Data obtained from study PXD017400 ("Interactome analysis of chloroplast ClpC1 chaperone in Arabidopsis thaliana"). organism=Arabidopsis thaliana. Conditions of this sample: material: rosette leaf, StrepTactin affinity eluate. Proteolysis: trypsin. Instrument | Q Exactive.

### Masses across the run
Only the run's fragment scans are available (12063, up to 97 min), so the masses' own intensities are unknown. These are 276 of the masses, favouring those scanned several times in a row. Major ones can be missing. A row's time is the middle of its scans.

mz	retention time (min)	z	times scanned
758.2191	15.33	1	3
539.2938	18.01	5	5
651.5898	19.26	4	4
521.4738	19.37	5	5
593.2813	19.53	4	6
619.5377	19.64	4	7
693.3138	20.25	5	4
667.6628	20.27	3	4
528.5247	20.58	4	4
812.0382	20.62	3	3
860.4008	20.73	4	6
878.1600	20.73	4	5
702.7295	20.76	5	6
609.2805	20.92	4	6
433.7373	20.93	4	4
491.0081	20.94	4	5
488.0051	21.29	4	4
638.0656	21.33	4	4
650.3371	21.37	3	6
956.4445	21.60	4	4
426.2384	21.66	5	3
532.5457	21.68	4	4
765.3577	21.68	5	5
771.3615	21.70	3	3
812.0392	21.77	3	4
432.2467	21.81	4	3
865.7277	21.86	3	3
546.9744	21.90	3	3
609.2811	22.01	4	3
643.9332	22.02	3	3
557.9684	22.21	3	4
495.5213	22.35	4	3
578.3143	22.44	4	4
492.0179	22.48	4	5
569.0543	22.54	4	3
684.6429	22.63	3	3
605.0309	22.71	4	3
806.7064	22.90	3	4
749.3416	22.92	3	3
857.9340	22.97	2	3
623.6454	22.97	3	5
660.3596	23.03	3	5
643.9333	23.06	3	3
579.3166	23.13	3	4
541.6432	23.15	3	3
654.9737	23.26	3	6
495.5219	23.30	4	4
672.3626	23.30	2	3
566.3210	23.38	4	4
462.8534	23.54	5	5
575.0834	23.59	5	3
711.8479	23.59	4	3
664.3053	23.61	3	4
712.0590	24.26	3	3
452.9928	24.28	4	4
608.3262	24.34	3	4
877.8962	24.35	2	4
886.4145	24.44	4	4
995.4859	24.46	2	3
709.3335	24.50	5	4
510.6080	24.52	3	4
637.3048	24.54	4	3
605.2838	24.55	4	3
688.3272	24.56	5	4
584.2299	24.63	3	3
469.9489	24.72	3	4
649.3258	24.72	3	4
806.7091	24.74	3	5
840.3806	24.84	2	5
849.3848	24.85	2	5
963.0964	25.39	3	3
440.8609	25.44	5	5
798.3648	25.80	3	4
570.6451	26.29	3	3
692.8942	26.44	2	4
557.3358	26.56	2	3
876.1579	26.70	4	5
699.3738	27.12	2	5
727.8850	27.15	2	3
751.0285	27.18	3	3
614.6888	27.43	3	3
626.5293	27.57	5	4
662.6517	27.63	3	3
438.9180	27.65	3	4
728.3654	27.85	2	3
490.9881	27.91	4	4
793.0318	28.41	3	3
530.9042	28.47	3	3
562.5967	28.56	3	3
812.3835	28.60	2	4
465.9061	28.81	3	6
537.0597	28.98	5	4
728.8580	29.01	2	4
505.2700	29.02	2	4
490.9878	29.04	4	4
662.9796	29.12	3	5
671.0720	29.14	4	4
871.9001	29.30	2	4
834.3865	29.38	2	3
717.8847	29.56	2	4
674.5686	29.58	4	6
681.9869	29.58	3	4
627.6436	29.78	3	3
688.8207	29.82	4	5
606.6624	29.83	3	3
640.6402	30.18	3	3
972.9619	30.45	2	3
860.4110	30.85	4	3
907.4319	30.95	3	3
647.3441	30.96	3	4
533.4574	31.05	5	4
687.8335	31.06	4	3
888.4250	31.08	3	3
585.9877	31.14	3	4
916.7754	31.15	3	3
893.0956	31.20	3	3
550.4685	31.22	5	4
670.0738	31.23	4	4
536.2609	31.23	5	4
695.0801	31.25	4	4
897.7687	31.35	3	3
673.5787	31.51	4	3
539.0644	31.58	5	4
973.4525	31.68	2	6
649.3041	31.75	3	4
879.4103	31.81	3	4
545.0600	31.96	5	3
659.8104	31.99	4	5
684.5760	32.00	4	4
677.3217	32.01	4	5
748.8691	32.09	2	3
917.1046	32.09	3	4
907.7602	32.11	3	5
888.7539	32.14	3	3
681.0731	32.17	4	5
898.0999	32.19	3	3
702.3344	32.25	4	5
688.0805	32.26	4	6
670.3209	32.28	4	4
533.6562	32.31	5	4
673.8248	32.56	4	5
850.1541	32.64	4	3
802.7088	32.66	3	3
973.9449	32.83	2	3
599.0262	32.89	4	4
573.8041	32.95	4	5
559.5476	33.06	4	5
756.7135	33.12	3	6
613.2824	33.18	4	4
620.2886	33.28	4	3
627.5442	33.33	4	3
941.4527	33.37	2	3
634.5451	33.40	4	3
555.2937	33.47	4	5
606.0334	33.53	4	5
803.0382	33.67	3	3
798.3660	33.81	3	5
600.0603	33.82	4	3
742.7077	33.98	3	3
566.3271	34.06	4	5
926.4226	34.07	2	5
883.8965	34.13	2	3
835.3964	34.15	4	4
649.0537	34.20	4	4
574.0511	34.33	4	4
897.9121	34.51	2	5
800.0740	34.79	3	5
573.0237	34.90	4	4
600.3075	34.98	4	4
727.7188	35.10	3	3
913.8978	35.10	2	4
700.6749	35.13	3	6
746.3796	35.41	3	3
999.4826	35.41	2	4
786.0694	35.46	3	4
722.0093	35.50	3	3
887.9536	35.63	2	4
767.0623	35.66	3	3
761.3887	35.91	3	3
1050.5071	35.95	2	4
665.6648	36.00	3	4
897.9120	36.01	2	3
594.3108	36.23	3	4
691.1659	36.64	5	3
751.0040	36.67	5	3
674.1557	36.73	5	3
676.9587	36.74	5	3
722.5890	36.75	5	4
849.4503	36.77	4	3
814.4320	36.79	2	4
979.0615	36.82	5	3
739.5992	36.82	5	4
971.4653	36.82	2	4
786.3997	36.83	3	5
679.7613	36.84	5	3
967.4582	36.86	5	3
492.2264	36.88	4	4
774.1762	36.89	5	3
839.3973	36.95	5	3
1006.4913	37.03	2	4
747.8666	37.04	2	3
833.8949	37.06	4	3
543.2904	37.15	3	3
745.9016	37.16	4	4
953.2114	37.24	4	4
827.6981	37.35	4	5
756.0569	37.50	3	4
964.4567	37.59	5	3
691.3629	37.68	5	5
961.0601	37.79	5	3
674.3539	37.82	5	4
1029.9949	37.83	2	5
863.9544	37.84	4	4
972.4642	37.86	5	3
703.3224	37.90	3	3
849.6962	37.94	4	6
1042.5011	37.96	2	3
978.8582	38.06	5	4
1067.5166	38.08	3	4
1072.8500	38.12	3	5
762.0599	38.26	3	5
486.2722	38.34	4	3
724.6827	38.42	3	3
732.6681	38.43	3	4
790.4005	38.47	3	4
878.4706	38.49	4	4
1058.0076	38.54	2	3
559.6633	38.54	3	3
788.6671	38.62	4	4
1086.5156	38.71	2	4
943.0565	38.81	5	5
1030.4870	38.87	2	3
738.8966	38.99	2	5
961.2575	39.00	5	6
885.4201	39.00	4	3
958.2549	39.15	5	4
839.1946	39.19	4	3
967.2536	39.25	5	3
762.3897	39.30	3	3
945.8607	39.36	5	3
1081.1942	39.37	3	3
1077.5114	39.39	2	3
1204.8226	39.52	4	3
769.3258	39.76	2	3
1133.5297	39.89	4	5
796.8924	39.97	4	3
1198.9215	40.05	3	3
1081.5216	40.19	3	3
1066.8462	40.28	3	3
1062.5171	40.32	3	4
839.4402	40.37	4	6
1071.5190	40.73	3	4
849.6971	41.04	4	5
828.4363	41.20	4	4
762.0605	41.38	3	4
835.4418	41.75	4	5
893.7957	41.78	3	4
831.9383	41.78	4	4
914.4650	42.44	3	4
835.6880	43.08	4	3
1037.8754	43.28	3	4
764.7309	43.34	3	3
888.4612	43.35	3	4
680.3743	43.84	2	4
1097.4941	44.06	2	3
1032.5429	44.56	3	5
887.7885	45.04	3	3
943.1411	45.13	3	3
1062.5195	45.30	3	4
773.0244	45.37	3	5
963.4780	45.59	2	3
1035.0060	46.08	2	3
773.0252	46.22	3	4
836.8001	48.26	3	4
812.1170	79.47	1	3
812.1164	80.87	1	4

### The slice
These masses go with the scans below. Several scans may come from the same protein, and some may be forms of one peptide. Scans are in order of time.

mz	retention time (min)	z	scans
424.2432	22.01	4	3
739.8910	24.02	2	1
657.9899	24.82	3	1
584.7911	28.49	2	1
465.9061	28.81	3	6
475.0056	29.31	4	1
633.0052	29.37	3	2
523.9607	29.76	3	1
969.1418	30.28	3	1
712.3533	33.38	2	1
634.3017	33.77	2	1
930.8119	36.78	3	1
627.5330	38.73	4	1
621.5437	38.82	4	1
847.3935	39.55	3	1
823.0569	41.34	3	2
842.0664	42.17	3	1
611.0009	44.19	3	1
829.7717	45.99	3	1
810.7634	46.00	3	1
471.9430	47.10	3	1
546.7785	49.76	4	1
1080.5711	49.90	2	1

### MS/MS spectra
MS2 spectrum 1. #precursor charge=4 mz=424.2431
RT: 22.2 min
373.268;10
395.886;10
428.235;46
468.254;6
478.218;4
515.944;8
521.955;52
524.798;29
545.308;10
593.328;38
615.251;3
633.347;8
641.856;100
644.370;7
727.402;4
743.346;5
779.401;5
Peptide matches: {"IQGIPHLRPSEYKR": "90%"}
What each peak is:
779.401 → y6
468.254 → y7^2
524.798 → y8^2
593.328 → y9^2
395.886 → y9^3
641.856 → y10^2
428.235 → y10^3
633.347 → y10-17^2

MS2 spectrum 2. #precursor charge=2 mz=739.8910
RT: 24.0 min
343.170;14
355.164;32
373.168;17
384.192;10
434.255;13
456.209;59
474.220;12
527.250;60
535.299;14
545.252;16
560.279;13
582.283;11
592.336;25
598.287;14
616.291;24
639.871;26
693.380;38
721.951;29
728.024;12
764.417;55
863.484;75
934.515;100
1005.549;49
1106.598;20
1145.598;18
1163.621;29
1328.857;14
Peptide matches: {"[Acetyl]-ATTGTAAVATGTSTVK": "99%"}
What each peak is:
434.255 → y4
535.299 → y5
592.336 → y6
693.380 → y7
764.417 → y8
863.484 → y9
934.515 → y10
1005.549 → y11
1106.598 → y12
1163.621 → y13
373.168 → b4
474.220 → b5
545.252 → b6
616.291 → b7
1145.598 → y13-18
355.164 → b4-18
456.209 → b5-18
527.250 → b6-18
598.287 → b7-18

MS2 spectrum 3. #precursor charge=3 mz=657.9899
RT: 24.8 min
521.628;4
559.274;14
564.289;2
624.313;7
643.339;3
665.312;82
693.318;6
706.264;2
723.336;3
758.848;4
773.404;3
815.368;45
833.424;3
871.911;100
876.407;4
Peptide matches: {"TKLNADPDREFYSYPR": "90%"}
What each peak is:
559.274 → y8^2
665.312 → y10^2
815.368 → y13^2
871.911 → y14^2
643.339 → b6

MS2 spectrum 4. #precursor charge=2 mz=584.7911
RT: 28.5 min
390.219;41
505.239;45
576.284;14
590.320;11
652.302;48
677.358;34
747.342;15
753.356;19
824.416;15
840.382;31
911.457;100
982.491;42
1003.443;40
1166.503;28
Peptide matches: {"WASFSTGEKR": "99%"}
What each peak is:
590.320 → y5
677.358 → y6
824.416 → y7
911.457 → y8
982.491 → y9
576.284 → precursor-17^2

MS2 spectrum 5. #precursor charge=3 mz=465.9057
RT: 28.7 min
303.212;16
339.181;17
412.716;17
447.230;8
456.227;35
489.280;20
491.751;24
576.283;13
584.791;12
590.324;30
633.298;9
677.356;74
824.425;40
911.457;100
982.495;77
Relative to scan 4, this peptide measures about 227.13 Da heavier. Recurring here: that scan's y5, y6, y7, y8 and y9.
Peptide matches: {"LNWASFSTGEKR": "80%", "INWASFSTGEKR": "15%"}
What each peak is for the first candidate:
303.212 → y2
489.280 → y4
590.324 → y5
677.356 → y6
339.181 → y6^2
824.425 → y7
412.716 → y7^2
911.457 → y8
456.227 → y8^2
982.495 → y9
491.751 → y9^2
584.791 → y10^2
447.230 → y8-18^2
576.283 → y10-17^2
633.298 → y11-17^2

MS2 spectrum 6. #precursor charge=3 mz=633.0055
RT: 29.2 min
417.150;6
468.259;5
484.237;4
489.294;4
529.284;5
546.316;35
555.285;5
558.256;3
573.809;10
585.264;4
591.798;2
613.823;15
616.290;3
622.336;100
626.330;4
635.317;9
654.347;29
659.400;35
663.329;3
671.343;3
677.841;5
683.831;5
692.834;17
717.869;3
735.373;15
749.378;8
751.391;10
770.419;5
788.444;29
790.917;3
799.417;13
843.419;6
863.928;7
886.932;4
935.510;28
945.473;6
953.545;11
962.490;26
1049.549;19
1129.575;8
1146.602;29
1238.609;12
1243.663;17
Peptide matches: {"GIEKPEPPNFEIGWKR": "99%"}
What each peak is:
489.294 → y3
546.316 → y4
659.400 → y5
788.444 → y6
935.510 → y7
468.259 → y7^2
1049.549 → y8
1146.602 → y9
573.809 → y9^2
1243.663 → y10
622.336 → y10^2
735.373 → y12^2
799.417 → y13^2
654.347 → b6
751.391 → b7
962.490 → b9
555.285 → b10^2
1238.609 → b11
529.284 → y4-17
1129.575 → y9-17
613.823 → y10-17^2
677.841 → y11-18^2
790.917 → y13-17^2
945.473 → b9-17
484.237 → int(EKPE)
585.264 → int(PPNFE)

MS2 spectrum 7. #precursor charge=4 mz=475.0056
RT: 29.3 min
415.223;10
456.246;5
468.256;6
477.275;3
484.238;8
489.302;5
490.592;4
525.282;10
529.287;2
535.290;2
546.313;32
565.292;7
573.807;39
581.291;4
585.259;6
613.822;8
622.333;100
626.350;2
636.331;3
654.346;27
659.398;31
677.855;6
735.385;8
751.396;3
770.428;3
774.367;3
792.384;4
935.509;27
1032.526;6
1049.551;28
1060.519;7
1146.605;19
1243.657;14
The same neutral mass as scan 6, in a different charge state and at about the same time. The peaks in common include scan 6's y7, y7^2, y8, y9, y9^2, y10, y10^2 and y12^2.
Peptide matches: {"GIEKPEPPNFEIGWKR": "99%"}
What each peak is:
546.313 → y4
659.398 → y5
935.509 → y7
468.256 → y7^2
1049.551 → y8
525.282 → y8^2
1146.605 → y9
573.807 → y9^2
1243.657 → y10
622.333 → y10^2
415.223 → y10^3
735.385 → y12^2
490.592 → y12^3
654.346 → b6
751.396 → b7
529.287 → y4-17
770.428 → y6-18
1032.526 → y8-17
565.292 → y9-17^2
613.822 → y10-17^2
677.855 → y11-18^2
636.331 → b6-18
626.350 → a6
484.238 → int(EKPE)

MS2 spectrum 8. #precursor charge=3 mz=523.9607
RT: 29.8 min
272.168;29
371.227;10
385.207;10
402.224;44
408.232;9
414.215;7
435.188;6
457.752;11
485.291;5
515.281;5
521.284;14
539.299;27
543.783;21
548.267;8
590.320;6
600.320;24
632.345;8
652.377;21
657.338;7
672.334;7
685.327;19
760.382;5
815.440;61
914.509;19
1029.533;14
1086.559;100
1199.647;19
Peptide matches: {"SAIVIGDVYIHPSAK": "99%"}
What each peak is:
539.299 → y5
652.377 → y6
815.440 → y7
408.232 → y7^2
914.509 → y8
457.752 → y8^2
1029.533 → y9
515.281 → y9^2
1086.559 → y10
543.783 → y10^2
1199.647 → y11
600.320 → y11^2
371.227 → b4
385.207 → y4-17
521.284 → y5-18
414.215 → int(YIH)
435.188 → int(GDVY)

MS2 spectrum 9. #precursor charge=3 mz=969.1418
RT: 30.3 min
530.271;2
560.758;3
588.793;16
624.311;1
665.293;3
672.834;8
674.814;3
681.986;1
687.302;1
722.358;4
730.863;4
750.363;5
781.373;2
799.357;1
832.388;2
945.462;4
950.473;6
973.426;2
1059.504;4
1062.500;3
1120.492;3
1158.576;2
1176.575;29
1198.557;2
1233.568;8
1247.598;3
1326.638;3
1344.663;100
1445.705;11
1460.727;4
Peptide matches: {"SSNPESKDQFINLTPAPESINTTSAEK": "90%"}
What each peak is:
750.363 → y7
950.473 → y9
1176.575 → y11
588.793 → y11^2
1247.598 → y12
624.311 → y12^2
1344.663 → y13
672.834 → y13^2
1445.705 → y14
973.426 → b9
1120.492 → b10
560.758 → b10^2
1233.568 → b11
1460.727 → b13
730.863 → b13^2
781.373 → b14^2
1062.500 → y10-17
1158.576 → y11-18
1326.638 → y13-18

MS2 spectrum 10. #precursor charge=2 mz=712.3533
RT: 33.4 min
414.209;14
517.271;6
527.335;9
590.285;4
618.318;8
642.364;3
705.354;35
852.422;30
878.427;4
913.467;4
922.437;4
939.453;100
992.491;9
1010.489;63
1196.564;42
Peptide matches: {"LNWASFSTGEK[Formyl]R": "80%", "INWASFSTGEK[Formyl]R": "5%"}
What each peak is for the first candidate:
517.271 → y4
618.318 → y5
705.354 → y6
852.422 → y7
939.453 → y8
1010.489 → y9
1196.564 → y10
414.209 → b3
922.437 → y8-17
992.491 → y9-18

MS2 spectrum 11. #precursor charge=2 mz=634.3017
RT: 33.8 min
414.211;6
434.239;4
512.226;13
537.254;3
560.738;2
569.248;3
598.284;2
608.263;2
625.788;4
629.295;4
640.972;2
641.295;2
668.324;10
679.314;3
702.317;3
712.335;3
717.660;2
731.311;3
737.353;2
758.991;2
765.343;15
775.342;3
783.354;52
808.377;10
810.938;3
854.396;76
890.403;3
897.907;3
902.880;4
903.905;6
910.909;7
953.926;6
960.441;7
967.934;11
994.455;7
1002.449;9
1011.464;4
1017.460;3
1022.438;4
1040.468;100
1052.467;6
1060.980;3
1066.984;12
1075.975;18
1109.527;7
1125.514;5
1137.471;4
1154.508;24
Peptide matches: {"LNWAS[Formyl]FSTGEK": "80%", "INWAS[Formyl]FSTGEK": "5%"}
What each peak is for the first candidate:
668.324 → y6
783.354 → y7
854.396 → y8
1040.468 → y9
1154.508 → y10
414.211 → b3
765.343 → y7-18
512.226 → y9-17^2
1137.471 → y10-17
569.248 → y10-17^2
625.788 → precursor-17^2

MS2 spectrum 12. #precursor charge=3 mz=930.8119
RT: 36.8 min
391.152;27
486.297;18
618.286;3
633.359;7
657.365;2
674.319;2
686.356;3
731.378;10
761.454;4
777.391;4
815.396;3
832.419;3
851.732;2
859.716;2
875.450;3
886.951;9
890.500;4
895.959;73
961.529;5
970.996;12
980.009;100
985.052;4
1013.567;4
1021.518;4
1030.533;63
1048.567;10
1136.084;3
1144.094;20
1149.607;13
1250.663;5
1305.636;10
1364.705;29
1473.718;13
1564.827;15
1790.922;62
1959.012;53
Peptide matches: {"DQFINLTPAPESINTTSAEKFPIEK": "99%"}
What each peak is:
486.297 → y4
633.359 → y5
761.454 → y6
890.500 → y7
961.529 → y8
1048.567 → y9
1149.607 → y10
1250.663 → y11
1364.705 → y12
1564.827 → y14
1790.922 → y16
895.959 → y16^2
1959.012 → y18
980.009 → y18^2
1030.533 → y19^2
1144.094 → y21^2
618.286 → b5
731.378 → b6
832.419 → b7
886.951 → y16-18^2
970.996 → y18-18^2
1021.518 → y19-18^2
815.396 → b7-17

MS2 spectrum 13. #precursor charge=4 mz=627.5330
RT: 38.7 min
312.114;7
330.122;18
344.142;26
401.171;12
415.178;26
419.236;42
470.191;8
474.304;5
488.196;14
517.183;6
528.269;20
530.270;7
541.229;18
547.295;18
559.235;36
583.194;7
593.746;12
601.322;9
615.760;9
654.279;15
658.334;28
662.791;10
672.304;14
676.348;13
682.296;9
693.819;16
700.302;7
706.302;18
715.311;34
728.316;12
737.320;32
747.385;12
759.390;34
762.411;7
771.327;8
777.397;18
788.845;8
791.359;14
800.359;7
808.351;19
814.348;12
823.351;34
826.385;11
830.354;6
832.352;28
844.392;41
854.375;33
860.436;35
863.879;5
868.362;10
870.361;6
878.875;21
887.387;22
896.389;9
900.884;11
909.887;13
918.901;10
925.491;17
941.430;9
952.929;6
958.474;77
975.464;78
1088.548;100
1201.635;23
Peptide matches: {"SAAEEALQSFSGVTM[Oxidation]PNAEQPFR plus an aluminium ion in place of three protons (+23.958 Da), site not determined": "40%"}
What each peak is:
419.236 → y3
547.295 → y4
700.302 → y5
771.327 → y6
615.760 → y10^2
693.819 → y12^2
737.320 → y13^2
854.375 → y15^2
488.196 → b5
559.235 → b6
530.270 → y4-17
682.296 → y5-18
868.362 → y7-17
728.316 → y13-18^2
909.887 → y16-17^2
470.191 → b5-18
541.229 → b6-18

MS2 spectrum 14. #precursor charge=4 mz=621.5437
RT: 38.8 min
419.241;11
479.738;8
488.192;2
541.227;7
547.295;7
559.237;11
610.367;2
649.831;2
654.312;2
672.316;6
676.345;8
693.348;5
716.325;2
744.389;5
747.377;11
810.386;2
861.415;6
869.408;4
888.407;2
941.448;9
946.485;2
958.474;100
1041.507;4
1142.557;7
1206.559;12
Peptide matches: {"SAAEEALQSFSGVTM[Oxidation]PNAEQPFR": "90%"}
What each peak is:
419.241 → y3
547.295 → y4
676.345 → y5
747.377 → y6
861.415 → y7
958.474 → y8
479.738 → y8^2
1206.559 → y10
488.192 → b5
559.237 → b6
672.316 → b7
941.448 → y8-17
1041.507 → y9-64
1142.557 → y10-64
716.325 → y13-18^2
541.227 → b6-18
654.312 → b7-18
869.408 → b9-18

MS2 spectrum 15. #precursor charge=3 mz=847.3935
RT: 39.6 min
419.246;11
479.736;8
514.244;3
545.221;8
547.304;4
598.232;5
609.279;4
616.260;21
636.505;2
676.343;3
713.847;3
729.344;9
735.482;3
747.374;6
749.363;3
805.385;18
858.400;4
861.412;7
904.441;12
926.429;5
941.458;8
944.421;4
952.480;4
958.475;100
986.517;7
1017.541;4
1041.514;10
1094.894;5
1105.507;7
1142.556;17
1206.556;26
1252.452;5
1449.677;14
Peptide matches: {"[Carbamidomethyl]-SAAEEALQSFSGVTM[Oxidation]PNAEQPFR": "40%", "SAAE[Carbamidomethyl]EALQSFSGVTM[Oxidation]PNAEQPFR": "15%", "SAAEE[Carbamidomethyl]ALQSFSGVTM[Oxidation]PNAEQPFR": "15%"}
What each peak is for the first candidate:
419.246 → y3
547.304 → y4
676.343 → y5
747.374 → y6
861.412 → y7
958.475 → y8
479.736 → y8^2
1105.507 → y9
1206.556 → y10
1449.677 → y13
545.221 → b5
616.260 → b6
729.344 → b7
944.421 → b9
941.458 → y8-17
1041.514 → y9-64
1142.556 → y10-64
926.429 → b9-18

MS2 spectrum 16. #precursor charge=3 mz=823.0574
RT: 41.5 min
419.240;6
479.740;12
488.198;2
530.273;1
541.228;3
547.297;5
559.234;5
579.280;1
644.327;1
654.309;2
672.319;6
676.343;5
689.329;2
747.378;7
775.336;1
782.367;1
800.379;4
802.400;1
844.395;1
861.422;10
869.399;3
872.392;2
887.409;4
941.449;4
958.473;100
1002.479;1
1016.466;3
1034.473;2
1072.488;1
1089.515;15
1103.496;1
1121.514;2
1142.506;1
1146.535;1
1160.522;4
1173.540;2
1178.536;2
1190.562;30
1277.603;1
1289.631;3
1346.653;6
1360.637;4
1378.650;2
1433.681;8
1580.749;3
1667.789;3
Against scan 14, the neutral mass is about 16.00 Da lighter. Shared peaks include that scan's b7, y3, y4, y5, y6, y7, y8 and y8^2. Moved by the same mass: scan 14's y10 to 1190.562.
Peptide matches: {"SAAEEALQSFSGVTMPNAEQPFR": "99%"}
What each peak is:
419.240 → y3
547.297 → y4
676.343 → y5
747.378 → y6
861.422 → y7
958.473 → y8
479.740 → y8^2
1089.515 → y9
1190.562 → y10
1289.631 → y11
1346.653 → y12
1433.681 → y13
1580.749 → y14
1667.789 → y15
488.198 → b5
559.234 → b6
672.319 → b7
800.379 → b8
887.409 → b9
1034.473 → b10
1121.514 → b11
1178.536 → b12
1277.603 → b13
1378.650 → b14
530.273 → y4-17
844.395 → y7-17
941.449 → y8-17
1072.488 → y9-17
1173.540 → y10-17
1146.535 → y21-17^2
541.228 → b6-18
654.309 → b7-18
782.367 → b8-18
869.399 → b9-18
1016.466 → b10-18
1103.496 → b11-18
1160.522 → b12-18
1360.637 → b14-18
644.327 → a7

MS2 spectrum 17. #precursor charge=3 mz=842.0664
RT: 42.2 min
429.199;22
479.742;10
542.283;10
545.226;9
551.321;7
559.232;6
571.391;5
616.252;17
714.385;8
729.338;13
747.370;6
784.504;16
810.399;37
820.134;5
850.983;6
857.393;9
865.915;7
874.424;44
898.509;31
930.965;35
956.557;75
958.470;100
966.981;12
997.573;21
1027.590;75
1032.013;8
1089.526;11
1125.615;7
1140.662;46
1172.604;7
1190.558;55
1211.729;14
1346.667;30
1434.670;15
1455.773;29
Peptide matches: {"SAAEE[Carbamidomethyl]ALQSFSGVTMPNAEQPFR": "15%", "SAAE[Carbamidomethyl]EALQSFSGVTMPNAEQPFR": "15%"}
What each peak is for the first candidate:
747.370 → y6
958.470 → y8
479.742 → y8^2
1089.526 → y9
1190.558 → y10
1346.667 → y12
545.226 → b5
616.252 → b6
729.338 → b7
857.393 → b8

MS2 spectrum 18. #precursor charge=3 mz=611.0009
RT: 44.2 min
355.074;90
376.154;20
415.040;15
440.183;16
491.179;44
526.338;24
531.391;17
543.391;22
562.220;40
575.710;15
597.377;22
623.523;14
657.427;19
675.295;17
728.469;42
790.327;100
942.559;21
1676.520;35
Peptide matches: {"LTPDYDALDVANKIGII": "90%"}
What each peak is:
543.391 → y5
657.427 → y6
728.469 → y7
942.559 → y9

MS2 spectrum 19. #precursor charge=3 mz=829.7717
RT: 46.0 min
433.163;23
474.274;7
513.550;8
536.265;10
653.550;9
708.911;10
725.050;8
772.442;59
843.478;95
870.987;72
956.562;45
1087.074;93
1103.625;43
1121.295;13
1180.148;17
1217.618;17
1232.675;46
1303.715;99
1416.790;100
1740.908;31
Peptide matches: {"ISNPYGDPNILAEFIAGQLK[Carbamidomethyl]NR": "35%"}
What each peak is:
474.274 → y3
772.442 → y6
843.478 → y7
956.562 → y8
1103.625 → y9
1232.675 → y10
1303.715 → y11
1416.790 → y12
708.911 → y12^2
870.987 → y15^2
1087.074 → y19^2
725.050 → y19^3

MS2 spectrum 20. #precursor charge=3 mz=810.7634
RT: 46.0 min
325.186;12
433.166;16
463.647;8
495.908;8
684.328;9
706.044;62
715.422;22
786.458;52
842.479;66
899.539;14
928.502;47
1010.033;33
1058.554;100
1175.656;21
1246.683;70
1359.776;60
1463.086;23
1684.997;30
Peptide matches: {"ISNPYGDPNILAEFIAGQLKNR": "90%"}
What each peak is:
715.422 → y6
786.458 → y7
899.539 → y8
1175.656 → y10
1246.683 → y11
1359.776 → y12
842.479 → y15^2
928.502 → y17^2
1010.033 → y18^2
1058.554 → y19^2
706.044 → y19^3
325.186 → int(PNI)

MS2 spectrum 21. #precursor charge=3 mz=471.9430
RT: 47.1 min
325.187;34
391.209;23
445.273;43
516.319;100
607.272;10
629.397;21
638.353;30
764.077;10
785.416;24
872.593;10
Peptide matches: {"PNILAEFIAGQLK": "90%"}
What each peak is:
445.273 → y4
516.319 → y5
629.397 → y6
325.187 → b3
638.353 → b6
785.416 → b7

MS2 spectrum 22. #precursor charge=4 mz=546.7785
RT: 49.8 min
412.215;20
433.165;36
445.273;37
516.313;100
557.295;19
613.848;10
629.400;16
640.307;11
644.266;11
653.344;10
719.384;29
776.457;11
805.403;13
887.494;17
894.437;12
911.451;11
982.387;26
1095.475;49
Peptide matches: {"ISNPYGDPNILAEFIAGQLK + an aluminium ion in place of three protons (+23.958 Da) (site open)": "40%"}
What each peak is:
445.273 → y4
516.313 → y5
629.400 → y6
776.457 → y7
557.295 → y10^2
613.848 → y11^2
719.384 → y13^2
805.403 → y15^2
412.215 → b4
911.451 → y8-18
644.266 → int(PYGDPN)

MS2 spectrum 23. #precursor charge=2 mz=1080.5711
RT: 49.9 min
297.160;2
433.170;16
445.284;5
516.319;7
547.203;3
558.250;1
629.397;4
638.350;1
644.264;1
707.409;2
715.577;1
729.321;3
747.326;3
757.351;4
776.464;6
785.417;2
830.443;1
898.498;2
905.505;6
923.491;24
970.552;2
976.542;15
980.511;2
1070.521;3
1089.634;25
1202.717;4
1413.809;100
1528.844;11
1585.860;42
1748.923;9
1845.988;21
Compared with scan 20, this peptide measures about 270.14 Da lighter. Shifted by that mass: scan 20's y6 to 445.284 (y4 here), y7 to 516.319 (y5 here), y8 to 629.397 (y6 here), y10 to 905.505 (y8 here), y11 to 976.542 (y9 here).
Peptide matches: {"ISNPYGDPNILAEFIAGQLK": "99%"}
What each peak is:
445.284 → y4
516.319 → y5
629.397 → y6
776.464 → y7
905.505 → y8
976.542 → y9
1089.634 → y10
1202.717 → y11
1413.809 → y13
707.409 → y13^2
1528.844 → y14
1585.860 → y15
1748.923 → y16
1845.988 → y17
923.491 → y17^2
980.511 → y18^2
747.326 → b7
297.160 → b3-18
558.250 → b5-17
729.321 → b7-18
433.170 → int(PYGD)
638.350 → int(PNILAE)
644.264 → int(PYGDPN)

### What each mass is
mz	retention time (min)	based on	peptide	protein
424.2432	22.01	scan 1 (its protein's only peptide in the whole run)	IQGIPHLRPSEYKR	RPL34A (rests on one peptide)
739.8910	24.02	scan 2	[Acetyl]-ATTGTAAVATGTSTVK	At4g28440
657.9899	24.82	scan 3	TKLNADPDREFYSYPR	At3g01660 (Q9SS89)
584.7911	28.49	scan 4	WASFSTGEKR	RBP47A (or a close relative)
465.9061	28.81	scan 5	LNWASFSTGEKR (I or L uncertain)	RBP47A (or a close relative)
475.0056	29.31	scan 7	GIEKPEPPNFEIGWKR	CRR41
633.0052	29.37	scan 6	GIEKPEPPNFEIGWKR	CRR41
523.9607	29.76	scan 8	SAIVIGDVYIHPSAK	Uncharacterized protein (A0A654EU67)
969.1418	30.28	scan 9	SSNPESKDQFINLTPAPESINTTSAEK	CRR41
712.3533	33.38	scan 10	LNWASFSTGEK[Formyl]R (I or L uncertain)	RBP47A (or a close relative)
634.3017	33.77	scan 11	LNWAS[Formyl]FSTGEK (I or L uncertain)	RBP47A (or a close relative)
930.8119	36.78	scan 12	DQFINLTPAPESINTTSAEKFPIEK	CRR41
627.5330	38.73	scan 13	SAAEEALQSFSGVTM[Oxidation]PNAEQPFR plus an aluminium ion in place of three protons (+23.958 Da), site not determined (only a guess)	RBP47A, if the peptide is right
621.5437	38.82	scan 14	SAAEEALQSFSGVTM[Oxidation]PNAEQPFR	RBP47A
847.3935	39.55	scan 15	[Carbamidomethyl]-SAAEEALQSFSGVTM[Oxidation]PNAEQPFR (only a guess)	RBP47A, if the peptide is right
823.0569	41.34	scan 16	SAAEEALQSFSGVTMPNAEQPFR	RBP47A
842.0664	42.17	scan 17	SAAEE[Carbamidomethyl]ALQSFSGVTMPNAEQPFR (only a guess)	RBP47A, if the peptide is right
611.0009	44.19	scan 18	LTPDYDALDVANKIGII	RPL23AA (or a close relative)
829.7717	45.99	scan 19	ISNPYGDPNILAEFIAGQLK[Carbamidomethyl]NR (only a guess)	rps3, if the peptide is right
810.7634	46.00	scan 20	ISNPYGDPNILAEFIAGQLKNR	rps3
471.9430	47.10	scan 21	PNILAEFIAGQLK	rps3
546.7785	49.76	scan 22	ISNPYGDPNILAEFIAGQLK, carrying an aluminium ion in place of three protons (+23.958 Da) at an undetermined site (only a guess)	rps3, if the peptide is right
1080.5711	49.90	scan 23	ISNPYGDPNILAEFIAGQLK	rps3

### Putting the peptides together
- Scans 4, 5, 10, 11, 14 and 16: 4 peptides of Polyadenylate-binding protein RBP47A (RBP47A, F4I3B3). These scans cover residues 171-205 of its 445 residues. 3 of the peptides could also come from a close relative. Scans 13, 15 and 17 may belong here too.
- Scans 6, 7, 9 and 12: 3 peptides of Protein CHLORORESPIRATORY REDUCTION 41, chloroplastic (CRR41, Q9C685). These scans cover residues 40-71 and 85-100 of its 211 residues.
- Scans 20, 21 and 23: 3 peptides of Small ribosomal subunit protein uS3c (rps3, P56798). These scans cover residues 117-138 of its 218 residues. Scans 19 and 22 may belong here too.